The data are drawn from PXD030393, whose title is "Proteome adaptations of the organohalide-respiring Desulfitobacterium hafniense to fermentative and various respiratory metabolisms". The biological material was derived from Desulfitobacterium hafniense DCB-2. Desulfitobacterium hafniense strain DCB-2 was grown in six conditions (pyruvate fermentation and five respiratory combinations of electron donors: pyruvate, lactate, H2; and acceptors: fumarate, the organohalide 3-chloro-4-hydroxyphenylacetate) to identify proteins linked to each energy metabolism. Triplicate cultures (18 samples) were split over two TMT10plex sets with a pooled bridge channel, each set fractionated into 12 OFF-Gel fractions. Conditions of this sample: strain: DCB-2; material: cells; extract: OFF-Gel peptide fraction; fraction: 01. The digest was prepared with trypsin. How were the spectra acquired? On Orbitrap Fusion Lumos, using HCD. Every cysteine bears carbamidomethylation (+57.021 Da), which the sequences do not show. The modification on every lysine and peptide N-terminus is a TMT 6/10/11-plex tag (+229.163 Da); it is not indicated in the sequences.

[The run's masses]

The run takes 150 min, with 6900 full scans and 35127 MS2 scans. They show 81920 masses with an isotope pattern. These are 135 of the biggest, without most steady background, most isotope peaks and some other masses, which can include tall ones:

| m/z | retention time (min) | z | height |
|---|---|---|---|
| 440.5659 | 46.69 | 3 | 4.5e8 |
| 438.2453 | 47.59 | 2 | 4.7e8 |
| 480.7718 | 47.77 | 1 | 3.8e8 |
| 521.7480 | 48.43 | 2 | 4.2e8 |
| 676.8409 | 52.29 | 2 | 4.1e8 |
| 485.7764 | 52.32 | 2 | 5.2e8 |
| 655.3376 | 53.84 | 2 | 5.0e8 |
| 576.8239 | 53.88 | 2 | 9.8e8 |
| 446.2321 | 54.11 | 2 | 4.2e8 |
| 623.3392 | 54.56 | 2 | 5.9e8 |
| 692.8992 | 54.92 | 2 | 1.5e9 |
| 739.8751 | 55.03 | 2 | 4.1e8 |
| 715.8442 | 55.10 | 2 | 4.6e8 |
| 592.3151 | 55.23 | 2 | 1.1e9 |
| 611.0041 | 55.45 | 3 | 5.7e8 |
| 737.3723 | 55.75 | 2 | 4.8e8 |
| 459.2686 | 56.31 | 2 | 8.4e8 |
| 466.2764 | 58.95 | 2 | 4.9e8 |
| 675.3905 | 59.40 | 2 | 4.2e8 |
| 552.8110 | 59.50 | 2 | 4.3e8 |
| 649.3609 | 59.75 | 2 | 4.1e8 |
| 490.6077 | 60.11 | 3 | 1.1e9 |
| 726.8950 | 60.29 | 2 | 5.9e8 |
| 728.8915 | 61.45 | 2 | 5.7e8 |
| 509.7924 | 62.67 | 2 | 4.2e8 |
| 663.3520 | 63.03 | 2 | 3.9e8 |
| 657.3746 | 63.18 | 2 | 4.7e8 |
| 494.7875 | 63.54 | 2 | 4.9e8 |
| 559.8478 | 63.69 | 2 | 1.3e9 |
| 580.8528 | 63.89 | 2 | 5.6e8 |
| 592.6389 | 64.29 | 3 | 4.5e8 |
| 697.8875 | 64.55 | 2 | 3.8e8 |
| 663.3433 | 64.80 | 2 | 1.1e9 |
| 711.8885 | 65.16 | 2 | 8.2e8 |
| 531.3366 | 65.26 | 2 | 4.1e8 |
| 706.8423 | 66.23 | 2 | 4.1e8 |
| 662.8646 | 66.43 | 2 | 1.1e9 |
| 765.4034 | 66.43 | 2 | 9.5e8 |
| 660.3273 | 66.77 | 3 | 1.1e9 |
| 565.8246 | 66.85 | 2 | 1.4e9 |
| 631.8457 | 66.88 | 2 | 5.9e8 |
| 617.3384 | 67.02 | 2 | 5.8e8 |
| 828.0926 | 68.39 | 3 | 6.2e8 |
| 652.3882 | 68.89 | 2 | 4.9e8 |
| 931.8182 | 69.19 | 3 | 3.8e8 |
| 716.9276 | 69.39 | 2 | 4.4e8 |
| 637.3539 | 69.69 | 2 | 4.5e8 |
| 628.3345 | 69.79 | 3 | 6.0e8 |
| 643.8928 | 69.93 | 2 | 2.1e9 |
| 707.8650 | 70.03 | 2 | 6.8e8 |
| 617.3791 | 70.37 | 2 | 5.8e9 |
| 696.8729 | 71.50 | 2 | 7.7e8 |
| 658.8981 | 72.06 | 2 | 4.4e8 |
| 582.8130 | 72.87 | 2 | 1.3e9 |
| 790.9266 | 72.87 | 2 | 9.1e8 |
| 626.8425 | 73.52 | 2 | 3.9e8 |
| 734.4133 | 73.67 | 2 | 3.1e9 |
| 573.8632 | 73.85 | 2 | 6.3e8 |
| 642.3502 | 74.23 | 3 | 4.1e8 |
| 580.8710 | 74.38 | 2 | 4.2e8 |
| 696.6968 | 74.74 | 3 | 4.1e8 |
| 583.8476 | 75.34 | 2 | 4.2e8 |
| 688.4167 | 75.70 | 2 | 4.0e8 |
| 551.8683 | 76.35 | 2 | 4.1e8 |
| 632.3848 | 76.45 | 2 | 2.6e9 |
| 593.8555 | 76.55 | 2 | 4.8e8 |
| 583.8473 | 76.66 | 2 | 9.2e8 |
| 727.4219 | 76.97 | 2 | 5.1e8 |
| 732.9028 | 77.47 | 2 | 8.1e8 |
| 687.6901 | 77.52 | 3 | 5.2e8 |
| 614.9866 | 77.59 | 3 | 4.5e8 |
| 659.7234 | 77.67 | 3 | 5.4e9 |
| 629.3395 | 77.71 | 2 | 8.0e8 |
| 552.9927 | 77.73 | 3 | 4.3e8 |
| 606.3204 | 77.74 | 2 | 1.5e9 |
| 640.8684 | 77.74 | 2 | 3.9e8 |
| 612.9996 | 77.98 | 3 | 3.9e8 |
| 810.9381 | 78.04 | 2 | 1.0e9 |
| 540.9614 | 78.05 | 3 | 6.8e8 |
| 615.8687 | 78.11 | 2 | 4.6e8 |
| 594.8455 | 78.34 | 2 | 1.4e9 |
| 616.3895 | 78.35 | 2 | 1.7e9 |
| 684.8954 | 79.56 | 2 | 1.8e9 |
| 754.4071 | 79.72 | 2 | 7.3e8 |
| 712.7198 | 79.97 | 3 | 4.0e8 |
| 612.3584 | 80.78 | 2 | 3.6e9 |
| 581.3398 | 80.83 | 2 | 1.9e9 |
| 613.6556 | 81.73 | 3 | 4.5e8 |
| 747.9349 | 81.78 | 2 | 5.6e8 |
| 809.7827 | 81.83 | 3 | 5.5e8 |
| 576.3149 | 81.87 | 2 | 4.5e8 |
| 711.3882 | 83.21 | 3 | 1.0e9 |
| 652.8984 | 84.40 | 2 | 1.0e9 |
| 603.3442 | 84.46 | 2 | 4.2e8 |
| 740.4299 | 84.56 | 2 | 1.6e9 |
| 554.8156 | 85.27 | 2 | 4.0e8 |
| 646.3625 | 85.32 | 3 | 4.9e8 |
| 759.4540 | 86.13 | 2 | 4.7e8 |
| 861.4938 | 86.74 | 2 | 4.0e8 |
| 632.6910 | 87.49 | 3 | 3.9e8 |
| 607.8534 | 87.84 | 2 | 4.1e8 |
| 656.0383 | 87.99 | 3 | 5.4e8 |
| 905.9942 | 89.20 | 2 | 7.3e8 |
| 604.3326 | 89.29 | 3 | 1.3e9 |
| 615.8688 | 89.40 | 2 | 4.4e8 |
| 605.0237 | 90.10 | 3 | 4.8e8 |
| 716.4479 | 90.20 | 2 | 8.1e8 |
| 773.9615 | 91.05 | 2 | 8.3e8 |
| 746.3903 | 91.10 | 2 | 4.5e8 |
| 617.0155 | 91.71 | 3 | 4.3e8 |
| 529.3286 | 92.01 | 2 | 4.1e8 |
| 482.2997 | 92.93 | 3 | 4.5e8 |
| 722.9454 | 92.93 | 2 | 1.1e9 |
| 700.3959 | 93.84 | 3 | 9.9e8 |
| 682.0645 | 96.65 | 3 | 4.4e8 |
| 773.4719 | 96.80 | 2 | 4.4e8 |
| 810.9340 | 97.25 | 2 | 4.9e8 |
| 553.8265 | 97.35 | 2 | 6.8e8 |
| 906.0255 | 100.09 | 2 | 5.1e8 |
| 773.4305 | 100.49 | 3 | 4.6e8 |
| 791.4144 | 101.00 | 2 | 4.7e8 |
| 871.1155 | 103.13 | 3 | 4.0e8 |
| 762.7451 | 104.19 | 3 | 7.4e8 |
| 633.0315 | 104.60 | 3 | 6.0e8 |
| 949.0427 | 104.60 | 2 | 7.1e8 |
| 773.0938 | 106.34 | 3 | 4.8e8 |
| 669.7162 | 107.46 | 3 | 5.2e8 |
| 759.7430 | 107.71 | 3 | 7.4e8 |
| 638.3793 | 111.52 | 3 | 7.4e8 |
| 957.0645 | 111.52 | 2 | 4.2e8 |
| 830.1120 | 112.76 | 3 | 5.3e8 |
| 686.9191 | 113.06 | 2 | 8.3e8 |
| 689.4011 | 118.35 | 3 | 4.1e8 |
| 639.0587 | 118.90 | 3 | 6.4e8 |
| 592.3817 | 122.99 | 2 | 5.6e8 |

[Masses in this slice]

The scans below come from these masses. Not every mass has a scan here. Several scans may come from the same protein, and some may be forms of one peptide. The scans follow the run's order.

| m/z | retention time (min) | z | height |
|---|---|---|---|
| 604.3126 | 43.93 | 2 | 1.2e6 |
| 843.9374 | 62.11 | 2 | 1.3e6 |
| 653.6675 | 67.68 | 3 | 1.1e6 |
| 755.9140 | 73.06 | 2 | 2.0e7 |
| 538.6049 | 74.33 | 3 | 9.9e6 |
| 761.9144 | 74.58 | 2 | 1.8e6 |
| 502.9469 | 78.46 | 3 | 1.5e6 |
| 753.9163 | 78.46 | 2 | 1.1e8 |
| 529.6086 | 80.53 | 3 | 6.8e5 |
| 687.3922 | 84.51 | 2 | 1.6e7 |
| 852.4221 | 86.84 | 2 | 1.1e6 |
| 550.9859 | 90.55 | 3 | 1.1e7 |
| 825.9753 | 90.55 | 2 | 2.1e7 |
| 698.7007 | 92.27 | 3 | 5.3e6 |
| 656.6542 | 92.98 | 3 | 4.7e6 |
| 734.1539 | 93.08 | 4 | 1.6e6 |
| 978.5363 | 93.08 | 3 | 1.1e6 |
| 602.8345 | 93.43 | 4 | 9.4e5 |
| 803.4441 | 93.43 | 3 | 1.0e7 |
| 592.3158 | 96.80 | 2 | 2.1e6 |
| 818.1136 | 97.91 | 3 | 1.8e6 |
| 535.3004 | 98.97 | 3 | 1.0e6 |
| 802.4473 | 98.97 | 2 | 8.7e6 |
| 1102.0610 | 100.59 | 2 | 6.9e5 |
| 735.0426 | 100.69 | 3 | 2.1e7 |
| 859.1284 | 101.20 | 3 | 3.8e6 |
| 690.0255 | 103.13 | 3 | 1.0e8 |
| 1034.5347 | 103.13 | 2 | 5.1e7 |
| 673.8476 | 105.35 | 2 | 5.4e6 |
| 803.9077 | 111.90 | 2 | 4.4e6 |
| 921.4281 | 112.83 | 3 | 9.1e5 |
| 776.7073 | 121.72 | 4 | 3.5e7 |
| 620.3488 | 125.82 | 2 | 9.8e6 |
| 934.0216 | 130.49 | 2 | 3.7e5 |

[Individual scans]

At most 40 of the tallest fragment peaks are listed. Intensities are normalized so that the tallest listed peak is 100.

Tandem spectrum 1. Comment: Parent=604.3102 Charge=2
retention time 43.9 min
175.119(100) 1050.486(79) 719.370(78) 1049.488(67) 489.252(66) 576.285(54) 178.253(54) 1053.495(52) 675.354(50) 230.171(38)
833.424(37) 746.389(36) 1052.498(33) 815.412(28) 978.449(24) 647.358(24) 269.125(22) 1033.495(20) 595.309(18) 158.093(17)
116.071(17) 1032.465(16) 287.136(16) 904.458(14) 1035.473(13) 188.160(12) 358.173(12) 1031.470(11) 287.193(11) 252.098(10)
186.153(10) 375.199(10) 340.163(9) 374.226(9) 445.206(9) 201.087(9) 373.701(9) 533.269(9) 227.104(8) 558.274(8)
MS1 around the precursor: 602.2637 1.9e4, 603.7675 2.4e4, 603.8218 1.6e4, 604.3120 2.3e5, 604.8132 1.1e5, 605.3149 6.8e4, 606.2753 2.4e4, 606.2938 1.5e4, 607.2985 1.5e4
Assignments: 158.093 -> y1-NH3+, 175.119 -> y1+, 201.087 -> internal AE, 230.171 -> whole tag, 287.136 -> y2-NH3+, 287.193 -> b1+, 358.173 -> y3-NH3+, 374.226 -> b2+, 375.199 -> y3+, 445.206 -> y4-NH3+, 489.252 -> b3+, 533.269 -> y5+, 558.274 -> b4-H2O+, 576.285 -> b4+, 595.309 -> p-H2O++, 647.358 -> a5+, 675.354 -> b5+, 719.370 -> y7+, 746.389 -> b6+, 815.412 -> b7-H2O+, 833.424 -> b7+, 904.458 -> b8+, 1033.495 -> b9+
Best hit: GSDSVASAER [very high, 99%]
From: Nucleoside diphosphate kinase (ndk, B8FZD1)

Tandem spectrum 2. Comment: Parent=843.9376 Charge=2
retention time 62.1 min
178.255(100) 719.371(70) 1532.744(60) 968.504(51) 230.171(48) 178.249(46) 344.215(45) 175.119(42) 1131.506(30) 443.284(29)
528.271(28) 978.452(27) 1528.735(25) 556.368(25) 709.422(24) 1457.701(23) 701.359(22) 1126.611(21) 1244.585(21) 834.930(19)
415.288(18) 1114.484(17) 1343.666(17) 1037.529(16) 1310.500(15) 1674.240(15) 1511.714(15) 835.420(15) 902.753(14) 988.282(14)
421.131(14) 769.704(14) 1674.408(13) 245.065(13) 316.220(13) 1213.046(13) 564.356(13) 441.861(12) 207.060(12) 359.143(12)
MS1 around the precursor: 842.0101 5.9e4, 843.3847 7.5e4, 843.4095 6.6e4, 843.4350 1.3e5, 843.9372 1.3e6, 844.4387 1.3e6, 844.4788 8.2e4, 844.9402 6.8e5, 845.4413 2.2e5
Against scan 1, the neutral mass is about 479.25 Da heavier. Recurring here: that scan's y1+ and y7+. Shifted by that mass: scan 1's b3+ to 968.504 (b7+ here).
Assignments: 175.119 -> y1+, 230.171 -> whole tag, 316.220 -> a1+, 344.215 -> b1+, 415.288 -> a2+, 443.284 -> b2+, 528.271 -> b8++, 556.368 -> b3+, 701.359 -> y7-H2O+, 709.422 -> b4+, 719.371 -> y7+, 834.930 -> p-H2O++, 835.420 -> p-NH3++, 968.504 -> b7+, 978.452 -> y10+, 1037.529 -> b8-H2O+, 1114.484 -> y11-NH3+, 1131.506 -> y11+, 1244.585 -> y12+, 1343.666 -> y13+
Best hit: NVIH(ox)GSDSVASAER [high, 90%]
From: Nucleoside diphosphate kinase (ndk, B8FZD1)

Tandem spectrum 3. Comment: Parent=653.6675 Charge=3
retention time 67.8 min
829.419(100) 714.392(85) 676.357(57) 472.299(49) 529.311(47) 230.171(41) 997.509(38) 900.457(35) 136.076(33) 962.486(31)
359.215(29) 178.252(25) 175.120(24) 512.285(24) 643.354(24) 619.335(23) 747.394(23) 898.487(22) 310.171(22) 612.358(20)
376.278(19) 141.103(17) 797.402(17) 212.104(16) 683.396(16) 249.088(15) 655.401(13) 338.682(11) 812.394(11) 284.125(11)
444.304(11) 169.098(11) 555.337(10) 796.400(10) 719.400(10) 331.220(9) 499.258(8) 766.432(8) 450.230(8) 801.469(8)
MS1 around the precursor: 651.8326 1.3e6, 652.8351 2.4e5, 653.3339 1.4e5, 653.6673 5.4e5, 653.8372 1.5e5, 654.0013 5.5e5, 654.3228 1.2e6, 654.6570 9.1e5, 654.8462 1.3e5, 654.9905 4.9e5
Assignments: 141.103 -> internal PA-CO, 169.098 -> internal PA, 175.120 -> y1+, 212.104 -> internal NP, 230.171 -> whole tag, 284.125 -> internal PAN(deam), 331.220 -> a1+, 359.215 -> b1+, 444.304 -> a2+, 472.299 -> b2+, 499.258 -> y10++, 512.285 -> y5-NH3+, 529.311 -> y5+, 555.337 -> b3-CH4SO+, 612.358 -> b4-CH4SO+, 619.335 -> b3+, 643.354 -> y6+, 676.357 -> b4+, 683.396 -> b5-CH4SO+, 714.392 -> y7+, 719.400 -> a5+, 747.394 -> b5+, 812.394 -> y8-NH3+, 829.419 -> y8+, 898.487 -> b7-CH4SO+, 900.457 -> y9+, 962.486 -> b7+, 997.509 -> y10+
Best hit: ELM(ox)GATNPAN(deam)ANPGSIR [very high, 99%]
From: Nucleoside diphosphate kinase (ndk, B8FZD1)

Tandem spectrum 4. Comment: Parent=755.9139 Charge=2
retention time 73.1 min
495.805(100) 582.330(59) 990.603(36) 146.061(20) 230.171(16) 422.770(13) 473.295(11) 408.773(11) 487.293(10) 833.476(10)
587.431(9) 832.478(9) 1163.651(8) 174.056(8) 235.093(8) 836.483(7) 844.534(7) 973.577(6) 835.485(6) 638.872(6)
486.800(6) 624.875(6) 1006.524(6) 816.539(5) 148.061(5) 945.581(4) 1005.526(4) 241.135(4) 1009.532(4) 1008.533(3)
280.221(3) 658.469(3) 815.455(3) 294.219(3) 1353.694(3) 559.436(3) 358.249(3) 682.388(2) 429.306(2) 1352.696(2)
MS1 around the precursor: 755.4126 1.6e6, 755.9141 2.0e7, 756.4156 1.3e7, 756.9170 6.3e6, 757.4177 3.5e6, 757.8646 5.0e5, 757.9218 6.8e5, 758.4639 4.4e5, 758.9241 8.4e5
Assignments: 148.061 -> y1+, 230.171 -> whole tag, 235.093 -> y2+, 422.770 -> b4++, 487.293 -> b5++, 559.436 -> a1+, 582.330 -> b6++, 587.431 -> b1+, 638.872 -> b7++, 658.469 -> b2+, 682.388 -> b8++, 816.539 -> a4+, 844.534 -> b4+, 945.581 -> a5+, 973.577 -> b5+, 1163.651 -> b6+
Best hit: KAGEEW(kyn)LSE [high, 90%]
From: Nucleoside diphosphate kinase (ndk, B8FZD1)

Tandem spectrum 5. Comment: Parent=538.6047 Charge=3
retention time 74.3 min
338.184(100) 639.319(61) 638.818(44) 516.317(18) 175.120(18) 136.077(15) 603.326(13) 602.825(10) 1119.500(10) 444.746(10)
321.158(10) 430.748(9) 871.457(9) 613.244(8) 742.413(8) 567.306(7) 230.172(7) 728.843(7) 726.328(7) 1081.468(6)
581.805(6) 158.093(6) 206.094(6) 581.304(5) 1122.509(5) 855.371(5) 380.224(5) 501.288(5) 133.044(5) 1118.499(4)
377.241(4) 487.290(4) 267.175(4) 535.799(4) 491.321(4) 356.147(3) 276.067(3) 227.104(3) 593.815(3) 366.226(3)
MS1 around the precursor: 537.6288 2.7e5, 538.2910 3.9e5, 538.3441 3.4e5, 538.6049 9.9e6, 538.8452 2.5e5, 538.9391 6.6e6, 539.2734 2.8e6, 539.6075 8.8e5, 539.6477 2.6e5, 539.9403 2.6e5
Assignments: 133.044 -> immonium C(cam), 136.077 -> immonium Y, 158.093 -> y1-NH3+, 175.120 -> y1+, 227.104 -> internal PE, 230.172 -> whole tag, 267.175 -> b2++, 276.067 -> internal CD, 321.158 -> y2-NH3+, 338.184 -> y2+, 356.147 -> internal PEE, 377.241 -> b1+, 380.224 -> b4++, 444.746 -> b5++, 501.288 -> b6++, 516.317 -> b2-NH3+, 581.304 -> b7++, 581.805 -> b7++ isotope, 613.244 -> y4+, 638.818 -> b8++, 639.319 -> b8++ isotope, 726.328 -> y5+, 742.413 -> b4-NH3+, 855.371 -> y6+, 871.457 -> b5-NH3+, 1081.468 -> y8+
Best hit: FRPEELCDYR [very high, 99%]
From: Nucleoside diphosphate kinase (ndk, B8FZD1)

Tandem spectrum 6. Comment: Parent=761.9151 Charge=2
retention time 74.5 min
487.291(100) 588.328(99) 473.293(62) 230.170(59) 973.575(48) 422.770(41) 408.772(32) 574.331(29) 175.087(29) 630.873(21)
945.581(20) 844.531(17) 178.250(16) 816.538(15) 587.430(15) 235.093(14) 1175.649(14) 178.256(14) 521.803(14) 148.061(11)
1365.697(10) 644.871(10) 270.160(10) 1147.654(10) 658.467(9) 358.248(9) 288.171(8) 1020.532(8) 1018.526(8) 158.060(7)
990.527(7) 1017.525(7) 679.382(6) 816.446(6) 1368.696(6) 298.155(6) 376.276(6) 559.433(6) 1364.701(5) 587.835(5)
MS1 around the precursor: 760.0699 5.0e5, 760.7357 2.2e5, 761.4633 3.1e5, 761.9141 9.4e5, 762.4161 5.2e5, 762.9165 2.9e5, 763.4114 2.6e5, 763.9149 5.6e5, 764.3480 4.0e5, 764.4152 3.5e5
Against scan 4, the neutral mass is about 12.00 Da heavier. The peaks in common include scan 4's b1+, b2+, b4+, b4++, b5+, b5++, y1+ and y2+. Shifted by that mass, divided by the ion's charge: that scan's b6+ to 1175.649, b6++ to 588.328, b7++ to 644.871.
Assignments: 148.061 -> y1+, 230.170 -> whole tag, 235.093 -> y2+, 422.770 -> b4++, 487.291 -> b5++, 559.433 -> a1+, 587.430 -> b1+, 588.328 -> b6++, 644.871 -> b7++, 658.467 -> b2+, 679.382 -> b8-H2O++, 816.538 -> a4+, 844.531 -> b4+, 945.581 -> a5+, 973.575 -> b5+, 1147.654 -> a6+, 1175.649 -> b6+
Best hit: KAGEEW(ox)LSE [high, 90%]
From: Nucleoside diphosphate kinase (ndk, B8FZD1)

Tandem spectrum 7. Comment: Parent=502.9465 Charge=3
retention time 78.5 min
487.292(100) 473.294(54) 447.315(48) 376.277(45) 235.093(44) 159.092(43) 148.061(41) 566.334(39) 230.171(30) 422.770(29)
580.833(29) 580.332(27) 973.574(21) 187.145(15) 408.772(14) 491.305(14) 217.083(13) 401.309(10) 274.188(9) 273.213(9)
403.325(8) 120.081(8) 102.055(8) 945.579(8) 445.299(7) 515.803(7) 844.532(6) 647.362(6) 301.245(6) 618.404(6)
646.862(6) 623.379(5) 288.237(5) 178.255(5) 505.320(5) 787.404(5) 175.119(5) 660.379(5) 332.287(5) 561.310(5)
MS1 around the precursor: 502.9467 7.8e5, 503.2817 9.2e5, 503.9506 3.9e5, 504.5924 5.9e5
Against scan 4, the neutral mass is about 4.00 Da lighter. The peaks in common include scan 4's b4+, b4++, b5+, b5++, y1+ and y2+. Shifted by that mass, divided by the ion's charge: that scan's b6++ to 580.332.
Assignments: 102.055 -> immonium E, 148.061 -> y1+, 159.092 -> immonium W, 217.083 -> y2-H2O+, 230.171 -> whole tag, 235.093 -> y2+, 422.770 -> b4++, 487.292 -> b5++, 580.332 -> b6++, 580.833 -> b6++ isotope, 844.532 -> b4+, 945.579 -> a5+, 973.574 -> b5+
Best hit: KAGEEWLSE [very high, 99%]
From: Nucleoside diphosphate kinase (ndk, B8FZD1)

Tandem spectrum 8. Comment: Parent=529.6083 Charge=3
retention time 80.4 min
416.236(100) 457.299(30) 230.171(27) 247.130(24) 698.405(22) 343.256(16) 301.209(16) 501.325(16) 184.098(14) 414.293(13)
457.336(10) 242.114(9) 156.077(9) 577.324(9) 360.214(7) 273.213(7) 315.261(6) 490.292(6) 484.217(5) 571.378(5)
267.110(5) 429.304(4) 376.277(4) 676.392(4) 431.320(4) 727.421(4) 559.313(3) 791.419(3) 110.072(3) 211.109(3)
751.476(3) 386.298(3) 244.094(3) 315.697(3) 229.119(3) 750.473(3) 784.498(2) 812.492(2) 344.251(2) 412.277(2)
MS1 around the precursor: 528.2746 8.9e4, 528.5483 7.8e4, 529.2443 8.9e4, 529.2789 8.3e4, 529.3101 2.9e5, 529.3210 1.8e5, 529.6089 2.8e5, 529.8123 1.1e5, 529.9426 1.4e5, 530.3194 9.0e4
Assignments: 110.072 -> immonium H, 156.077 -> y1+, 230.171 -> whole tag, 267.110 -> y2-NH3+, 315.261 -> a1+, 343.256 -> b1+, 484.217 -> y4+, 490.292 -> b2+, 559.313 -> b3-H2O+, 577.324 -> b3+, 676.392 -> b4+, 727.421 -> b5-CH4SO+, 791.419 -> b5+
Best hit: LM(ox)SVDQALAEQH [very high, 99%]
From: Nucleoside diphosphate kinase (ndk, B8FZD1)

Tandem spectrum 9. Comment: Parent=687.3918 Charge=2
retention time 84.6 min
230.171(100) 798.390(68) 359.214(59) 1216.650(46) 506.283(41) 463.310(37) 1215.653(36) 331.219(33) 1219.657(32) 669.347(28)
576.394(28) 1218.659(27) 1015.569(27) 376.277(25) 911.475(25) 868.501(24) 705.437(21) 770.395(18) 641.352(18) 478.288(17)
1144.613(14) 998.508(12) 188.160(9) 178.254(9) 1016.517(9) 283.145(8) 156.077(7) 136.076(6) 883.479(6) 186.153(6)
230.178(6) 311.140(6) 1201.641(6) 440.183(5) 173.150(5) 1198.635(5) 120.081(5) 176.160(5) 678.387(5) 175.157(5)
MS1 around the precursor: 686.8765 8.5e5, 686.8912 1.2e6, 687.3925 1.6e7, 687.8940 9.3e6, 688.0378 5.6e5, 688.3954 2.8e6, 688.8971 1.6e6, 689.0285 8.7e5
Assignments: 120.081 -> immonium F, 136.076 -> immonium Y, 230.171 -> whole tag, 283.145 -> internal FY-CO, 311.140 -> internal FY, 331.219 -> a1+, 359.214 -> b1+, 376.277 -> y1+, 440.183 -> internal FYE, 463.310 -> y2+, 478.288 -> a2+, 506.283 -> b2+, 576.394 -> y3+, 641.352 -> a3+, 669.347 -> b3+, 678.387 -> p-H2O++, 705.437 -> y4+, 770.395 -> a4+, 798.390 -> b4+, 868.501 -> y5+, 883.479 -> a5+, 911.475 -> b5+, 998.508 -> b6+, 1015.569 -> y6+
Best hit: EFYELSK [very high, 99%]
From: 2-hydroxyglutaryl-CoA dehydratase D-component (Dhaf_3912, B8FSD9)

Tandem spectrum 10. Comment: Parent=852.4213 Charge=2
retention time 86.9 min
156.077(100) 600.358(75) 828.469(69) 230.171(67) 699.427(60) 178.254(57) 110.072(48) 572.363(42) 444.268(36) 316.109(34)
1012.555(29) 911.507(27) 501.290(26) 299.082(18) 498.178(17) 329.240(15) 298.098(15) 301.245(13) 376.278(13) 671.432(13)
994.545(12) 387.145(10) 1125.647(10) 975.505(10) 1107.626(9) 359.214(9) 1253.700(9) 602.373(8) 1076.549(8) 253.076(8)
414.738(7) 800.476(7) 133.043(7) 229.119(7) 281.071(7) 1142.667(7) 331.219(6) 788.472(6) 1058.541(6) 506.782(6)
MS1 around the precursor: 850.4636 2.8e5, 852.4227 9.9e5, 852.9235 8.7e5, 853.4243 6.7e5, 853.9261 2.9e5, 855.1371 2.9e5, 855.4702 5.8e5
Assignments: 110.072 -> immonium H, 133.043 -> immonium C(cam), 156.077 -> y1+, 229.119 -> internal VE, 230.171 -> whole tag, 298.098 -> y2-H2O+, 301.245 -> a1+, 316.109 -> y2+, 329.240 -> b1+, 387.145 -> y3+, 444.268 -> b2+, 498.178 -> y4-NH3+, 501.290 -> b3+, 572.363 -> a4+, 600.358 -> b4+, 671.432 -> a5+, 699.427 -> b5+, 800.476 -> a6+, 828.469 -> b6+, 911.507 -> b7-CH4SO+, 975.505 -> b7+, 1012.555 -> b8-CH4SO+, 1058.541 -> b8-H2O+, 1076.549 -> b8+, 1125.647 -> b9-CH4SO+, 1253.700 -> b10-CH4SO+
Best hit: VDGVVEM(ox)TLQACH [very high, 99%]
From: 2-hydroxyglutaryl-CoA dehydratase D-component (Dhaf_3912, B8FSD9)

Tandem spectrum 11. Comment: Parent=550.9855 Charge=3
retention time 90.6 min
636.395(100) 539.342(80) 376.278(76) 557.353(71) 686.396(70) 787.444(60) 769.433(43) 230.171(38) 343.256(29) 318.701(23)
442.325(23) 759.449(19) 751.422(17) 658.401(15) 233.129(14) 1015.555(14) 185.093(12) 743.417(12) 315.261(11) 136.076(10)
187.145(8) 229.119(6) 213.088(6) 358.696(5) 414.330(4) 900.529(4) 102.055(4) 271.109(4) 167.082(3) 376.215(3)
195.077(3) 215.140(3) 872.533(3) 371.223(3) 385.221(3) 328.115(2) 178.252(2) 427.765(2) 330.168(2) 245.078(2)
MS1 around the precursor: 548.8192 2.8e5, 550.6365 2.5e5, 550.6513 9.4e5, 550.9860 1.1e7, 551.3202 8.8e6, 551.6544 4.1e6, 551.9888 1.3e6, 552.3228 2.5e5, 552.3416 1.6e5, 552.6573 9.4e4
Assignments: 102.055 -> immonium E, 136.076 -> immonium Y, 185.093 -> internal DP-CO, 187.145 -> internal TI-CO, 213.088 -> internal DP, 215.140 -> internal TI, 229.119 -> internal ID, 230.171 -> whole tag, 245.078 -> internal DE, 315.261 -> a1+, 318.701 -> y3++, 330.168 -> internal TID, 343.256 -> b1+, 376.215 -> y4++, 376.278 -> y1+, 414.330 -> a2+, 442.325 -> b2+, 539.342 -> y2+, 557.353 -> b3+, 636.395 -> y3+, 658.401 -> a4+, 686.396 -> b4+, 751.422 -> y4+, 759.449 -> a5+, 769.433 -> b5-H2O+, 787.444 -> b5+, 872.533 -> a6+, 900.529 -> b6+, 1015.555 -> b7+
Best hit: LVDETIDPYK [very high, 99%]
From: 2-hydroxyglutaryl-CoA dehydratase D-component (Dhaf_3912, B8FSD9)

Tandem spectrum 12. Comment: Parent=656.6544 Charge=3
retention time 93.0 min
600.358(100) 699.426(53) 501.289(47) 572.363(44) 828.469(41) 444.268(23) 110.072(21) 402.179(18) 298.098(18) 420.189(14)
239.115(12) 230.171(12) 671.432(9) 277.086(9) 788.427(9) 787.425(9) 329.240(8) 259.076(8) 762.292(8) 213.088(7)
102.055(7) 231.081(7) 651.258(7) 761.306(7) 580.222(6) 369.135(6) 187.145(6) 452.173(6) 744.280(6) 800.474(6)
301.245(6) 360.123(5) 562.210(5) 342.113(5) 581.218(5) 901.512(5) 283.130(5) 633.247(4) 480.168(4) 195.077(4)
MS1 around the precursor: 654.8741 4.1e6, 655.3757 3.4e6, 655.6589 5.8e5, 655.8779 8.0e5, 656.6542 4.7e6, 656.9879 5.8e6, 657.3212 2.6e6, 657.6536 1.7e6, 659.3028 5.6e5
Relative to scan 10, this peptide measures about 264.11 Da heavier. The peaks in common include scan 10's b1+, b2+, b3+, b4+, b5+ and b6+. Shifted by that mass: that scan's y1+ to 420.189 (y3+ here), y2+ to 580.222 (y4+ here), y3+ to 651.258 (y5+ here).
Assignments: 102.055 -> immonium E, 110.072 -> immonium H, 230.171 -> whole tag, 239.115 -> internal HT, 259.076 -> internal EM(ox)-H2O, 277.086 -> internal EM(ox), 283.130 -> y2+, 298.098 -> internal CH, 301.245 -> a1+, 329.240 -> b1+, 369.135 -> internal ACH, 402.179 -> y3-H2O+, 420.189 -> y3+, 444.268 -> b2+, 501.289 -> b3+, 562.210 -> y4-H2O+, 572.363 -> a4+, 580.222 -> y4+, 600.358 -> b4+, 633.247 -> y5-H2O+, 651.258 -> y5+, 671.432 -> a5+, 699.426 -> b5+, 761.306 -> y6-H2O+, 762.292 -> y6-NH3+, 800.474 -> a6+, 828.469 -> b6+
Best hit: VDGVVEM(ox)TLQACHTY [very high, 99%]
From: 2-hydroxyglutaryl-CoA dehydratase D-component (Dhaf_3912, B8FSD9)

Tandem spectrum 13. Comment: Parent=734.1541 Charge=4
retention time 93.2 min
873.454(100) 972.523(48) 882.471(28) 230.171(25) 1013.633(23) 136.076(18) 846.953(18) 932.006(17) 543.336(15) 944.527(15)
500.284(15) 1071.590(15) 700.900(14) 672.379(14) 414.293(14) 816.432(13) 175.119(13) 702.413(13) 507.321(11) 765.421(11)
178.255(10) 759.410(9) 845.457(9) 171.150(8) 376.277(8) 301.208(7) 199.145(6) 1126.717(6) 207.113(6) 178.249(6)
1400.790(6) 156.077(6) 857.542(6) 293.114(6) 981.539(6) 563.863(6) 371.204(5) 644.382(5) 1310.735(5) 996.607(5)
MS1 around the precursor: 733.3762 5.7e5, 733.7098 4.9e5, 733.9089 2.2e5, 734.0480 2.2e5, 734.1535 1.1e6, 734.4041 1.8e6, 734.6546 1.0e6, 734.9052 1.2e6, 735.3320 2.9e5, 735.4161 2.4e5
Assignments: 136.076 -> immonium Y, 171.150 -> internal VV-CO, 175.119 -> y1+, 199.145 -> internal VV, 230.171 -> whole tag, 293.114 -> internal YE, 301.208 -> b1+, 414.293 -> b2+, 500.284 -> y4+, 507.321 -> y7++, 543.336 -> b3+, 563.863 -> y8++, 644.382 -> a4+, 672.379 -> b4+, 700.900 -> y10++, 759.410 -> b5+, 765.421 -> y11++, 816.432 -> b6+, 845.457 -> a7+, 846.953 -> y12++, 857.542 -> y5+, 873.454 -> b7+, 882.471 -> y13++, 932.006 -> y14++, 944.527 -> a8+, 972.523 -> b8+, 981.539 -> y15++, 996.607 -> y7-NH3+, 1013.633 -> y7+, 1071.590 -> b9+, 1126.717 -> y8+, 1400.790 -> y10+
Best hit: AIEESGGVVVAYENCIGVKPVER [very high, 99%]
From: 2-hydroxyglutaryl-CoA dehydratase D-component (Dhaf_3912, B8FSD9)

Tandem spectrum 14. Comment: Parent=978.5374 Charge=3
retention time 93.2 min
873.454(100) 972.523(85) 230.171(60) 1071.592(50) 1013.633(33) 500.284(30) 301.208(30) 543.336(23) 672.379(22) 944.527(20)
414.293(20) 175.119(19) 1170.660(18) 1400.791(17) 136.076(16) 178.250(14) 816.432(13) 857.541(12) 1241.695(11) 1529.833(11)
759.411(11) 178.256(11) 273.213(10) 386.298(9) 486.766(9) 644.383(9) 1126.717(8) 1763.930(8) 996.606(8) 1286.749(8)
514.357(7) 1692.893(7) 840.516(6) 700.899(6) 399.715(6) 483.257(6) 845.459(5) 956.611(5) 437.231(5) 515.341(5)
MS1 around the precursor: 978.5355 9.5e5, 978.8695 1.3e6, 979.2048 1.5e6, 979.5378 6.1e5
Same neutral mass as scan 13, in a different charge state and at about the same time. Shared peaks include scan 13's b9+, y1+, y4+, y5+, y7+, y8+, y10+ and y10++.
Assignments: 136.076 -> immonium Y, 175.119 -> y1+, 230.171 -> whole tag, 273.213 -> a1+, 301.208 -> b1+, 386.298 -> a2+, 414.293 -> b2+, 483.257 -> y4-NH3+, 500.284 -> y4+, 514.357 -> internal GVK, 515.341 -> a3+, 543.336 -> b3+, 644.383 -> a4+, 672.379 -> b4+, 700.899 -> y10++, 759.411 -> b5+, 816.432 -> b6+, 840.516 -> y5-NH3+, 845.459 -> a7+, 857.541 -> y5+, 873.454 -> b7+, 944.527 -> a8+, 956.611 -> y6+, 972.523 -> b8+, 996.606 -> y7-NH3+, 1013.633 -> y7+, 1071.592 -> b9+, 1126.717 -> y8+, 1170.660 -> b10+, 1241.695 -> b11+, 1286.749 -> y9+, 1400.791 -> y10+, 1529.833 -> y11+, 1692.893 -> y12+, 1763.930 -> y13+
Best hit: AIEESGGVVVAYENCIGVKPVER [very high, 99%]
From: 2-hydroxyglutaryl-CoA dehydratase D-component (Dhaf_3912, B8FSD9)

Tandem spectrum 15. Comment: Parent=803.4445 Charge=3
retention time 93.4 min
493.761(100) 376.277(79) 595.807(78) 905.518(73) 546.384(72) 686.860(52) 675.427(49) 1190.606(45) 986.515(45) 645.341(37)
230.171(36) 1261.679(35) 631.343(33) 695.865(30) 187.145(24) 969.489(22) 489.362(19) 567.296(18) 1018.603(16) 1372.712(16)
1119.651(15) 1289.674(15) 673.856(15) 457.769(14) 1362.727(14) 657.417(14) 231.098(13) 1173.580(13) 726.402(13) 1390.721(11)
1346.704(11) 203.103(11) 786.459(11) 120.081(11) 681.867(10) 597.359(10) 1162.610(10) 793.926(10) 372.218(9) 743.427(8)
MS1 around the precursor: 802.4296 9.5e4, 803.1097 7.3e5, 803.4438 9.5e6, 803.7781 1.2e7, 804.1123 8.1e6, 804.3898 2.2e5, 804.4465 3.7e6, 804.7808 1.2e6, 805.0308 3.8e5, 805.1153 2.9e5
Assignments: 120.081 -> immonium F, 203.103 -> internal TE-CO, 230.171 -> whole tag, 231.098 -> internal TE, 372.218 -> b4++, 376.277 -> y1+, 489.362 -> y2+, 493.761 -> b6++, 546.384 -> y3+, 567.296 -> b7++, 595.807 -> b8++, 597.359 -> b3-NH3+, 645.341 -> b9++, 657.417 -> y4-H2O+, 675.427 -> y4+, 686.860 -> b10-H2O++, 695.865 -> b10++, 726.402 -> b4-NH3+, 743.427 -> b4+, 786.459 -> y5-H2O+, 793.926 -> b12-H2O++, 905.518 -> y6+, 969.489 -> b6-NH3+, 986.515 -> b6+, 1018.603 -> y7+, 1119.651 -> y8+, 1162.610 -> a8+, 1173.580 -> b8-NH3+, 1190.606 -> b8+, 1261.679 -> a9+, 1289.674 -> b9+, 1362.727 -> a10+, 1372.712 -> b10-H2O+, 1390.721 -> b10+
Best hit: DRIEQDFGVTITEEGIK [very high, 99%]
From: 2-hydroxyglutaryl-CoA dehydratase D-component (Dhaf_3912, B8FSD9)

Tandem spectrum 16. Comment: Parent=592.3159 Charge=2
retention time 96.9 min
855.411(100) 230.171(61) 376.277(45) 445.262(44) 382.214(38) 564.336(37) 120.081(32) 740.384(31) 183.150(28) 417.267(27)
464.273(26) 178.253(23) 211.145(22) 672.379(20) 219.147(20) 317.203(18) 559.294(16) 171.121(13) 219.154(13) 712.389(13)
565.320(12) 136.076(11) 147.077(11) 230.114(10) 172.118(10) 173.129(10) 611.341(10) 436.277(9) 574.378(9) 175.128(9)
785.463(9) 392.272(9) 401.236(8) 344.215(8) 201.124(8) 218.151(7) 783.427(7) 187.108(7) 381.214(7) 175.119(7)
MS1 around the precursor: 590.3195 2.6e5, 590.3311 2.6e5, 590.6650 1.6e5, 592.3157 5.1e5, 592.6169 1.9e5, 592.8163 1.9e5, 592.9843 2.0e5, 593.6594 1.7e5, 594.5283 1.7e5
Assignments: 120.081 -> immonium F, 147.077 -> y1+, 230.171 -> whole tag, 317.203 -> b1+, 436.277 -> a2+, 464.273 -> b2+, 611.341 -> b3+, 712.389 -> a4+, 740.384 -> b4+
Best hit: SFFEPTVQ [low, 45%]
From: Nucleoside diphosphate kinase (ndk, B8FZD1), if the peptide is right

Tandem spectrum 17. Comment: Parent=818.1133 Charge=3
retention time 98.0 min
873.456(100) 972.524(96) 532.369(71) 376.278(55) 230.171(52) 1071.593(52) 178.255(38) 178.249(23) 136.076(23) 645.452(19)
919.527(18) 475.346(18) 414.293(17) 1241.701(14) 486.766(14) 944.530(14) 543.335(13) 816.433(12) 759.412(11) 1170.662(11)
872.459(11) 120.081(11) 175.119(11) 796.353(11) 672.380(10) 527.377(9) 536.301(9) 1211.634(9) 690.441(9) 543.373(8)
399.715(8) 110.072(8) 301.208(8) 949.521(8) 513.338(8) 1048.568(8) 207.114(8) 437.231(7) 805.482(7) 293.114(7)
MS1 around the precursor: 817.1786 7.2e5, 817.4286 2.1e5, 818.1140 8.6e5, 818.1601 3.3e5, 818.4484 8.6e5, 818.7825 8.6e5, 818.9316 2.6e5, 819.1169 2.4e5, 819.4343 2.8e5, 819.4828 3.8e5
Against scan 13, this peptide measures about 481.27 Da lighter. Shared peaks include scan 13's b2+, b3+, b4+, b5+, b6+, b7+, b8+ and b9+. Shifted by that mass: that scan's y5+ to 376.278 (y1+ here), y7+ to 532.369 (y3+ here), y8+ to 645.452 (y4+ here), y10+ to 919.527 (y6+ here).
Assignments: 136.076 -> immonium Y, 230.171 -> whole tag, 293.114 -> internal YE, 301.208 -> b1+, 376.278 -> y1+, 414.293 -> b2+, 475.346 -> y2+, 532.369 -> y3+, 543.335 -> b3+, 645.452 -> y4+, 672.380 -> b4+, 759.412 -> b5+, 805.482 -> y5+, 816.433 -> b6+, 873.456 -> b7+, 919.527 -> y6+, 944.530 -> a8+, 972.524 -> b8+, 1048.568 -> y7+, 1071.593 -> b9+, 1170.662 -> b10+, 1211.634 -> y8+, 1241.701 -> b11+
Best hit: AIEESGGVVVAYENCIGVK [very high, 99%]
From: 2-hydroxyglutaryl-CoA dehydratase D-component (Dhaf_3912, B8FSD9)

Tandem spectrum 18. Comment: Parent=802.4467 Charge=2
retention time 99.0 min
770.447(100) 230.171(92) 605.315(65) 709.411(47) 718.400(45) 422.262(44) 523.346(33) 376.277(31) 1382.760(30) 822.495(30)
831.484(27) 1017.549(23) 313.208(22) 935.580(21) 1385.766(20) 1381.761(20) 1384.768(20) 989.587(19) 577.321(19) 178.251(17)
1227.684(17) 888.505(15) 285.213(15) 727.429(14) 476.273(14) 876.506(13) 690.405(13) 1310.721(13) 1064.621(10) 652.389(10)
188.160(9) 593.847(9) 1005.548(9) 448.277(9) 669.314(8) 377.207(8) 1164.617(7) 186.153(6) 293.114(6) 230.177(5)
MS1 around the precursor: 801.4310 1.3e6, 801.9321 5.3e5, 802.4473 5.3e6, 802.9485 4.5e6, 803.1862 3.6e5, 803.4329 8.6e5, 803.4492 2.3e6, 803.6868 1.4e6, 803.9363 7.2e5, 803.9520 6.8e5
Assignments: 230.171 -> whole tag, 376.277 -> y1+, 377.207 -> b1+, 476.273 -> b2-CH4SO+, 523.346 -> y2+, 605.315 -> b3-CH4SO+, 652.389 -> y3+, 669.314 -> b3+, 709.411 -> y4+, 718.400 -> b4-CH4SO+, 770.447 -> p-CH4SO++, 822.495 -> y5+, 831.484 -> b5-CH4SO+, 888.505 -> b6-CH4SO+, 935.580 -> y6+, 1017.549 -> b7-CH4SO+, 1064.621 -> y7+, 1164.617 -> b8-CH4SO+, 1227.684 -> y8+
Best hit: M(ox)YELLGEFK [very high, 99%]
From: 2-hydroxyglutaryl-CoA dehydratase D-component (Dhaf_3912, B8FSD9)

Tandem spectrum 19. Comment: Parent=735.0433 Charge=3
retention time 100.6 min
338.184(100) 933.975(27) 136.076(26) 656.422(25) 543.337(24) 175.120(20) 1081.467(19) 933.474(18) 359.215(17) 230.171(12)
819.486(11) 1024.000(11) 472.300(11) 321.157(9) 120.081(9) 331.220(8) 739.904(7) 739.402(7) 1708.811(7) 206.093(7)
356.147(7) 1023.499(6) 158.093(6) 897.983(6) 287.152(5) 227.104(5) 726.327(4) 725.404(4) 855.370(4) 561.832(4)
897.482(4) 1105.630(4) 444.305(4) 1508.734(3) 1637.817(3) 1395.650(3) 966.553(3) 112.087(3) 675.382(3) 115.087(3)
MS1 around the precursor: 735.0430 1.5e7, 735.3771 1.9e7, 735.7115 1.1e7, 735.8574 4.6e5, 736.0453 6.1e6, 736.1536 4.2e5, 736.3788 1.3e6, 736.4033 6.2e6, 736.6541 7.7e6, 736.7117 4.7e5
Against scan 5, this peptide measures about 589.32 Da heavier. Shared peaks include that scan's y1+, y2+, y5+, y6+ and y8+. Moved by the same mass, divided by the ion's charge: that scan's b1+ to 966.553 (b6+ here), b2++ to 561.832 (b7++ here), b5++ to 739.402 (b10++ here), b8++ to 933.474 (b13++ here).
Assignments: 112.087 -> immonium R-NH3, 120.081 -> immonium F, 136.076 -> immonium Y, 158.093 -> y1-NH3+, 175.120 -> y1+, 227.104 -> internal PE, 230.171 -> whole tag, 321.157 -> y2-NH3+, 331.220 -> a1+, 338.184 -> y2+, 356.147 -> internal PEE, 359.215 -> b1+, 444.305 -> a2+, 472.300 -> b2+, 543.337 -> b3+, 561.832 -> b7++, 656.422 -> b4+, 726.327 -> y5+, 739.402 -> b10++, 739.904 -> b10++ isotope, 819.486 -> b5+, 855.370 -> y6+, 933.474 -> b13++, 933.975 -> b13++ isotope, 966.553 -> b6+, 1081.467 -> y8+, 1105.630 -> b7-NH3+
Best hit: EIALYFRPEELCDYR [very high, 99%]
From: Nucleoside diphosphate kinase (ndk, B8FZD1)

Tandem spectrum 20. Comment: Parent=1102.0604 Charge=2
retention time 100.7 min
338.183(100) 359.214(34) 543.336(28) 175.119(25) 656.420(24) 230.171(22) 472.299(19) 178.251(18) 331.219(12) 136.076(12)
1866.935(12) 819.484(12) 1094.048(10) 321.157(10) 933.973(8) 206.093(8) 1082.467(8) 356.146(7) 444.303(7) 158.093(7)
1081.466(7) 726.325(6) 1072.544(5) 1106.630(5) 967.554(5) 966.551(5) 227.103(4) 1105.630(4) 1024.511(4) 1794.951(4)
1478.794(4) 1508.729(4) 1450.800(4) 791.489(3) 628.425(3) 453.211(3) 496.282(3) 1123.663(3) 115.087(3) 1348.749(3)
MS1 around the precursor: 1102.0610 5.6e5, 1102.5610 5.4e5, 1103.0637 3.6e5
The same neutral mass as scan 19, in a different charge state and at about the same time. Shared peaks include that scan's b3+, b4+, b5+, b6+, y1+, y2+, y5+ and y8+.
Assignments: 136.076 -> immonium Y, 158.093 -> y1-NH3+, 175.119 -> y1+, 227.103 -> internal PE, 230.171 -> whole tag, 321.157 -> y2-NH3+, 331.219 -> a1+, 338.183 -> y2+, 356.146 -> internal PEE, 359.214 -> b1+, 444.303 -> a2+, 453.211 -> y3+, 472.299 -> b2+, 543.336 -> b3+, 628.425 -> a4+, 656.420 -> b4+, 726.325 -> y5+, 791.489 -> a5+, 819.484 -> b5+, 966.551 -> b6+, 967.554 -> b6+ isotope, 1081.466 -> y8+, 1082.467 -> y8+ isotope, 1105.630 -> b7-NH3+, 1106.630 -> b7-NH3+ isotope, 1348.749 -> b9+
Best hit: EIALYFRPEELCDYR [very high, 99%]
From: Nucleoside diphosphate kinase (ndk, B8FZD1)

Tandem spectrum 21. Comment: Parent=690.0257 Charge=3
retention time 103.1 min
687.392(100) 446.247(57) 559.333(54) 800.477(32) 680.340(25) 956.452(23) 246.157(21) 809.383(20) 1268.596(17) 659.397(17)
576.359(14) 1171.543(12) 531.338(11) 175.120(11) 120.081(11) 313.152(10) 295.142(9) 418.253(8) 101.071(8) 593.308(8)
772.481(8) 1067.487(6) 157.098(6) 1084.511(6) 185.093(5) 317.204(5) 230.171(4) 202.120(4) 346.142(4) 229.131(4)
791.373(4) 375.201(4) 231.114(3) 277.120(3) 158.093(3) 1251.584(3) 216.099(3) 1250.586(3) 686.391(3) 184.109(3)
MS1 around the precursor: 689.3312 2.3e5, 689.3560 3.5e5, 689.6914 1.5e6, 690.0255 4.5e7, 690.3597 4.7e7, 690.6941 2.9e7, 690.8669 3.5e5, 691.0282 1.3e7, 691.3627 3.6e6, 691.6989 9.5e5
Assignments: 101.071 -> immonium Q, 120.081 -> immonium F, 157.098 -> internal PS-CO, 158.093 -> y1-NH3+, 175.120 -> y1+, 185.093 -> internal PS, 216.099 -> internal SQ, 229.131 -> y2-NH3+, 230.171 -> whole tag, 246.157 -> y2+, 277.120 -> internal FE, 295.142 -> internal PSQ-H2O, 313.152 -> internal PSQ, 317.204 -> b1+, 375.201 -> y3+, 418.253 -> a2+, 446.247 -> b2+, 531.338 -> a3+, 559.333 -> b3+, 593.308 -> y5+, 659.397 -> a4+, 680.340 -> y6+, 687.392 -> b4+, 772.481 -> a5+, 791.373 -> y7-H2O+, 800.477 -> b5+, 809.383 -> y7+, 956.452 -> y8+, 1067.487 -> y9-NH3+, 1084.511 -> y9+, 1171.543 -> y10+, 1250.586 -> y11-H2O+, 1251.584 -> y11-H2O+ isotope, 1268.596 -> y11+
Best hit: SEIQLPSQFESFAEAR [very high, 98%]
From: 2-hydroxyglutaryl-CoA dehydratase D-component (Dhaf_3912, B8FSD9)

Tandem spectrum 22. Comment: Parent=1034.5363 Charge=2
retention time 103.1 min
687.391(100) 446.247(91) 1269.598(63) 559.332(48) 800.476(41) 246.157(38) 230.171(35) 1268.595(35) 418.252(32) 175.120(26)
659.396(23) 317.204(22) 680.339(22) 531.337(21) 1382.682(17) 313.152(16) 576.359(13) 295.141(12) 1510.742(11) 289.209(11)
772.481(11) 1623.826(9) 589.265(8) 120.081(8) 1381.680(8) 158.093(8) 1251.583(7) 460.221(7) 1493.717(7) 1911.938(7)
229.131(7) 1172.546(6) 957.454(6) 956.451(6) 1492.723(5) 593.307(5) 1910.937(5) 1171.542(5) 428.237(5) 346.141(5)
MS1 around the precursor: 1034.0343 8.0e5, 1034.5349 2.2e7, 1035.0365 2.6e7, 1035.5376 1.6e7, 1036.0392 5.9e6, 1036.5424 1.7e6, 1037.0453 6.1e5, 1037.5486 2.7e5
The same neutral mass as scan 21, in a different charge state and at about the same time. The peaks in common include scan 21's b5+, y1+, y2+, y5+, y6+, y8+, y10+ and y11+.
Assignments: 120.081 -> immonium F, 158.093 -> y1-NH3+, 175.120 -> y1+, 229.131 -> y2-NH3+, 230.171 -> whole tag, 246.157 -> y2+, 289.209 -> a1+, 295.141 -> internal PSQ-H2O, 313.152 -> internal PSQ, 317.204 -> b1+, 418.252 -> a2+, 428.237 -> b2-H2O+, 446.247 -> b2+, 460.221 -> internal PSQF, 531.337 -> a3+, 559.332 -> b3+, 589.265 -> internal PSQFE, 593.307 -> y5+, 659.396 -> a4+, 680.339 -> y6+, 687.391 -> b4+, 772.481 -> a5+, 800.476 -> b5+, 956.451 -> y8+, 957.454 -> y8+ isotope, 1171.542 -> y10+, 1172.546 -> y10+ isotope, 1268.595 -> y11+, 1381.680 -> y12+, 1492.723 -> y13-NH3+, 1493.717 -> y13-NH3+ isotope
Best hit: SEIQLPSQFESFAEAR [very high, 99%]
From: 2-hydroxyglutaryl-CoA dehydratase D-component (Dhaf_3912, B8FSD9)

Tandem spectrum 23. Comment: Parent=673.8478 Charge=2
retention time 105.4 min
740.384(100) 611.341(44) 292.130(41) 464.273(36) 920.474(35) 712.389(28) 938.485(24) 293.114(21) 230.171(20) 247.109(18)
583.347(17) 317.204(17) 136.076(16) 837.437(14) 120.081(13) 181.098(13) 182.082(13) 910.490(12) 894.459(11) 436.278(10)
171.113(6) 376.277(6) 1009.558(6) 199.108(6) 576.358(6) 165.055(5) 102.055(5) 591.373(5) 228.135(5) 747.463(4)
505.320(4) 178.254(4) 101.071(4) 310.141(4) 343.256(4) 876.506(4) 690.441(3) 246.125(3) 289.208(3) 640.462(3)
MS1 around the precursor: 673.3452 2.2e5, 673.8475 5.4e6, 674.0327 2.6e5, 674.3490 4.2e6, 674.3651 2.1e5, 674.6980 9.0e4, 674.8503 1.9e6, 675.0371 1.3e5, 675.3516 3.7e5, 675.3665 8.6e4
Assignments: 101.071 -> immonium Q, 102.055 -> immonium E, 120.081 -> immonium F, 136.076 -> immonium Y, 171.113 -> internal PT-CO, 181.098 -> internal PT-H2O, 182.082 -> y1+, 199.108 -> internal PT, 228.135 -> internal VQ, 230.171 -> whole tag, 289.208 -> a1+, 292.130 -> y2-H2O+, 293.114 -> y2-NH3+, 310.141 -> y2+, 317.204 -> b1+, 436.278 -> a2+, 464.273 -> b2+, 583.347 -> a3+, 611.341 -> b3+, 712.389 -> a4+, 740.384 -> b4+, 837.437 -> b5+, 910.490 -> a6+, 920.474 -> b6-H2O+, 938.485 -> b6+
Best hit: SFFEPTVQY [very high, 99%]
From: Nucleoside diphosphate kinase (ndk, B8FZD1)

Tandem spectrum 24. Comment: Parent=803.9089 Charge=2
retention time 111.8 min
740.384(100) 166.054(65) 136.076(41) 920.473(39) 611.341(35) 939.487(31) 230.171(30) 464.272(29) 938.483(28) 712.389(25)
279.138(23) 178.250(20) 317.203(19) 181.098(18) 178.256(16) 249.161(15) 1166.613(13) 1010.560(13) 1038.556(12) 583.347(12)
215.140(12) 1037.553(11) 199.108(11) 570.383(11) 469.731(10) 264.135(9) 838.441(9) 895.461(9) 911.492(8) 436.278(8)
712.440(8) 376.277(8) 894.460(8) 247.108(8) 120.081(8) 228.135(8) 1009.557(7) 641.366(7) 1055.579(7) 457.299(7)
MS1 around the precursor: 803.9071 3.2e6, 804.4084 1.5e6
Compared with scan 23, this peptide measures about 260.12 Da heavier. Recurring here: scan 23's b1+, b2+, b3+, b4+ and b6+.
Assignments: 120.081 -> immonium F, 136.076 -> immonium Y, 166.054 -> y1+, 181.098 -> internal PT-H2O, 199.108 -> internal PT, 215.140 -> y2-CH4SO+, 228.135 -> internal VQ, 230.171 -> whole tag, 279.138 -> y2+, 317.203 -> b1+, 436.278 -> a2+, 464.272 -> b2+, 583.347 -> a3+, 611.341 -> b3+, 712.389 -> a4+, 740.384 -> b4+, 920.473 -> b6-H2O+, 938.483 -> b6+, 939.487 -> b6+ isotope, 1009.557 -> a7+, 1037.553 -> b7+, 1038.556 -> b7+ isotope
Best hit: SFFEPTVQYIM(ox) [very high, 99%]
From: Nucleoside diphosphate kinase (ndk, B8FZD1)

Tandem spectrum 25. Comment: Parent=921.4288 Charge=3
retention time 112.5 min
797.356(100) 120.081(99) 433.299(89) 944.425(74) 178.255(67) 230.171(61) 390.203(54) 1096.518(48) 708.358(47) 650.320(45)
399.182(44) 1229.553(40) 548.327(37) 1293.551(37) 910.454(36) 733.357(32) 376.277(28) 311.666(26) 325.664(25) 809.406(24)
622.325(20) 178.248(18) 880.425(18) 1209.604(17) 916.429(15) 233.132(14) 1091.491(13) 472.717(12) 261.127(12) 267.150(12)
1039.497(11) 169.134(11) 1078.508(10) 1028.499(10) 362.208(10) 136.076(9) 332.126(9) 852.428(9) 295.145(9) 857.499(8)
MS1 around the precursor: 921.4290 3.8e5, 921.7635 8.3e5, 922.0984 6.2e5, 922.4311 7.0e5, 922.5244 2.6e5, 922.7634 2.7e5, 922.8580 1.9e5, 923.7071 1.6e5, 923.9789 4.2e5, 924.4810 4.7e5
Assignments: 120.081 -> immonium F, 136.076 -> immonium Y, 230.171 -> whole tag, 233.132 -> internal LM(ox)-CO, 261.127 -> internal LM(ox), 267.150 -> internal FF-CO, 295.145 -> internal FF, 362.208 -> a1+, 376.277 -> y1+, 390.203 -> b1+, 433.299 -> y2+, 548.327 -> y3+, 622.325 -> a3+, 650.320 -> b3+, 708.358 -> y4+, 733.357 -> b4-CH4SO+, 797.356 -> b4+, 809.406 -> y5+, 880.425 -> b5-CH4SO+, 910.454 -> y6+, 916.429 -> a5+, 944.425 -> b5+, 1039.497 -> y7+, 1078.508 -> y8-H2O+, 1091.491 -> b6+, 1096.518 -> y8+, 1209.604 -> y9+, 1229.553 -> b8-CH4SO+, 1293.551 -> b8+
Best hit: CPYM(ox)FFSDLM(ox)IGETTCDGK [very high, 99%]
From: 2-hydroxyglutaryl-CoA dehydratase D-component (Dhaf_3912, B8FSD9)

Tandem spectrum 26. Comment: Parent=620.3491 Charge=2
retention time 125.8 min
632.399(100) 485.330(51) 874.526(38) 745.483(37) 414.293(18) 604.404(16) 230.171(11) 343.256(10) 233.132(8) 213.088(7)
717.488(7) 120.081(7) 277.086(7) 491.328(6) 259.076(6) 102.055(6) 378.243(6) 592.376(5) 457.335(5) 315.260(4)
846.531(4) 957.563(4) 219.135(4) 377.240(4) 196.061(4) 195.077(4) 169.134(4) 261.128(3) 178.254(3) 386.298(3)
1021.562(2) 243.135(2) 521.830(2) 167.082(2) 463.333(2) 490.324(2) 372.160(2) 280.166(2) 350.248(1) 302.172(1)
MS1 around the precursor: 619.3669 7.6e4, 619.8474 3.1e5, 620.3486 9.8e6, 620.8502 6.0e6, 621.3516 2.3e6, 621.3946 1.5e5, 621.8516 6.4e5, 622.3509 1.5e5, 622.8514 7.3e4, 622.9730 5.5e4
Assignments: 102.055 -> immonium E, 120.081 -> immonium F, 219.135 -> y2+, 230.171 -> whole tag, 233.132 -> internal M(ox)L-CO, 243.135 -> internal IE, 259.076 -> internal EM(ox)-H2O, 261.128 -> internal M(ox)L, 277.086 -> internal EM(ox), 302.172 -> y3-CH4SO+, 315.260 -> a1+, 343.256 -> b1+, 386.298 -> a2+, 414.293 -> b2+, 457.335 -> a3+, 485.330 -> b3+, 604.404 -> a4+, 632.399 -> b4+, 717.488 -> a5+, 745.483 -> b5+, 846.531 -> a6+, 874.526 -> b6+, 957.563 -> b7-CH4SO+, 1021.562 -> b7+
Best hit: LAAFIEM(ox)LS [very high, 99%]
From: 2-hydroxyglutaryl-CoA dehydratase D-component (Dhaf_3912, B8FSD9)

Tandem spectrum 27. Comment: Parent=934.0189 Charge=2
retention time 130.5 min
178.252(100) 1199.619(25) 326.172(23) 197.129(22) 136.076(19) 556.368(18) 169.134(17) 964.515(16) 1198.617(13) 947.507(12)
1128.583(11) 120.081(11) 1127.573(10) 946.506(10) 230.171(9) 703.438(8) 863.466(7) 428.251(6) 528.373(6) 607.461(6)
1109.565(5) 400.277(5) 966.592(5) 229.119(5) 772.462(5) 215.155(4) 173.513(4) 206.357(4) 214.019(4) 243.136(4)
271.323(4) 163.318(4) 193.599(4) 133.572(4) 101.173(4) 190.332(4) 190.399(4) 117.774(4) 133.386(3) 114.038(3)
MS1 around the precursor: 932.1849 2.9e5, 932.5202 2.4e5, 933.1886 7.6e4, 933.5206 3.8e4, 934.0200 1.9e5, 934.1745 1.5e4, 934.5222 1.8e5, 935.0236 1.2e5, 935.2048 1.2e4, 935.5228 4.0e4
Assignments: 120.081 -> immonium F, 136.076 -> immonium Y, 230.171 -> whole tag, 326.172 -> internal PVE, 400.277 -> b2+, 528.373 -> a4+, 556.368 -> b4+, 703.438 -> b5+, 863.466 -> b6+, 946.506 -> b7-H2O+, 964.515 -> b7+, 1109.565 -> b8-H2O+, 1127.573 -> b8+, 1128.583 -> b8+ isotope, 1198.617 -> b9+
Best hit: VAGVFCTYAPVELVL [very high, 99%]
From: 2-hydroxyglutaryl-CoA dehydratase D-component (Dhaf_3912, B8FSD9)

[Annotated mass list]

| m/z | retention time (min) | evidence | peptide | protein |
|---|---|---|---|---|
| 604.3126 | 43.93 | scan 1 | GSDSVASAER | ndk |
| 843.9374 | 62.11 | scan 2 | NVIH(ox)GSDSVASAER | ndk |
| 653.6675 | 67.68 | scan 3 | ELM(ox)GATNPAN(deam)ANPGSIR | ndk |
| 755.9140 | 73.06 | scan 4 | KAGEEW(kyn)LSE | ndk |
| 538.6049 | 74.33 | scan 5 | FRPEELCDYR | ndk |
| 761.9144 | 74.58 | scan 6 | KAGEEW(ox)LSE | ndk |
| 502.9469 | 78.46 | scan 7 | KAGEEWLSE | ndk |
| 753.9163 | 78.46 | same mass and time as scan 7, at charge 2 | KAGEEWLSE | ndk |
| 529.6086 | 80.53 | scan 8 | LM(ox)SVDQALAEQH | ndk |
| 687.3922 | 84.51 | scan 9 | EFYELSK | 2-hydroxyglutaryl-CoA dehydratase D-component (B8FSD9) |
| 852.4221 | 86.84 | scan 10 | VDGVVEM(ox)TLQACH | 2-hydroxyglutaryl-CoA dehydratase D-component (B8FSD9) |
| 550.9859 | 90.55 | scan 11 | LVDETIDPYK | 2-hydroxyglutaryl-CoA dehydratase D-component (B8FSD9) |
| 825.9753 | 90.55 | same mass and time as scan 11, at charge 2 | LVDETIDPYK | 2-hydroxyglutaryl-CoA dehydratase D-component (B8FSD9) |
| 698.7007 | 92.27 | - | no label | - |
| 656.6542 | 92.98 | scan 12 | VDGVVEM(ox)TLQACHTY | 2-hydroxyglutaryl-CoA dehydratase D-component (B8FSD9) |
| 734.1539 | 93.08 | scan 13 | AIEESGGVVVAYENCIGVKPVER | 2-hydroxyglutaryl-CoA dehydratase D-component (B8FSD9) |
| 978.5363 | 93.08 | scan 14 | AIEESGGVVVAYENCIGVKPVER | 2-hydroxyglutaryl-CoA dehydratase D-component (B8FSD9) |
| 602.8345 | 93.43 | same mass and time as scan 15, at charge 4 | DRIEQDFGVTITEEGIK | 2-hydroxyglutaryl-CoA dehydratase D-component (B8FSD9) |
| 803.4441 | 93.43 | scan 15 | DRIEQDFGVTITEEGIK | 2-hydroxyglutaryl-CoA dehydratase D-component (B8FSD9) |
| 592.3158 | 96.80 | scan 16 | SFFEPTVQ (only a guess) | ndk, if the peptide is right |
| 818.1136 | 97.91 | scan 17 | AIEESGGVVVAYENCIGVK | 2-hydroxyglutaryl-CoA dehydratase D-component (B8FSD9) |
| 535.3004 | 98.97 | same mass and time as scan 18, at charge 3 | M(ox)YELLGEFK | 2-hydroxyglutaryl-CoA dehydratase D-component (B8FSD9) |
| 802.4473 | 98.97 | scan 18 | M(ox)YELLGEFK | 2-hydroxyglutaryl-CoA dehydratase D-component (B8FSD9) |
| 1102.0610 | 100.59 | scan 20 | EIALYFRPEELCDYR | ndk |
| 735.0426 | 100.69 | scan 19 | EIALYFRPEELCDYR | ndk |
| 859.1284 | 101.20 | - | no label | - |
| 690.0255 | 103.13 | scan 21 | SEIQLPSQFESFAEAR | 2-hydroxyglutaryl-CoA dehydratase D-component (B8FSD9) |
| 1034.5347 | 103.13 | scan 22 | SEIQLPSQFESFAEAR | 2-hydroxyglutaryl-CoA dehydratase D-component (B8FSD9) |
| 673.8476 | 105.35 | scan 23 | SFFEPTVQY | ndk |
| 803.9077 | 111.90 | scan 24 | SFFEPTVQYIM(ox) | ndk |
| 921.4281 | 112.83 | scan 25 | CPYM(ox)FFSDLM(ox)IGETTCDGK | 2-hydroxyglutaryl-CoA dehydratase D-component (B8FSD9) |
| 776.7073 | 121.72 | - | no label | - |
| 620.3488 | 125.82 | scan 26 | LAAFIEM(ox)LS | 2-hydroxyglutaryl-CoA dehydratase D-component (B8FSD9) |
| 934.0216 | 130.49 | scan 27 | VAGVFCTYAPVELVL | 2-hydroxyglutaryl-CoA dehydratase D-component (B8FSD9) |

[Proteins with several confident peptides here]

- Scans 1, 2, 3, 4, 5, 6, 7, 8, 19, 20, 23 and 24: 9 peptides of Nucleoside diphosphate kinase (ndk, B8FZD1). These scans cover residues 37-48, 56-66, 86-102 and 112-149 of its 149 residues. Scan 16 may belong here too.
- Scans 9, 10, 11, 12, 13, 14, 15, 17, 18, 21, 22, 25, 26 and 27: 12 peptides of 2-hydroxyglutaryl-CoA dehydratase D-component (Dhaf_3912, B8FSD9). These scans cover residues 2-17, 34-48, 92-110, 113-121, 150-166, 181-187, 260-292, 325-339 and 376-384 of its 384 residues.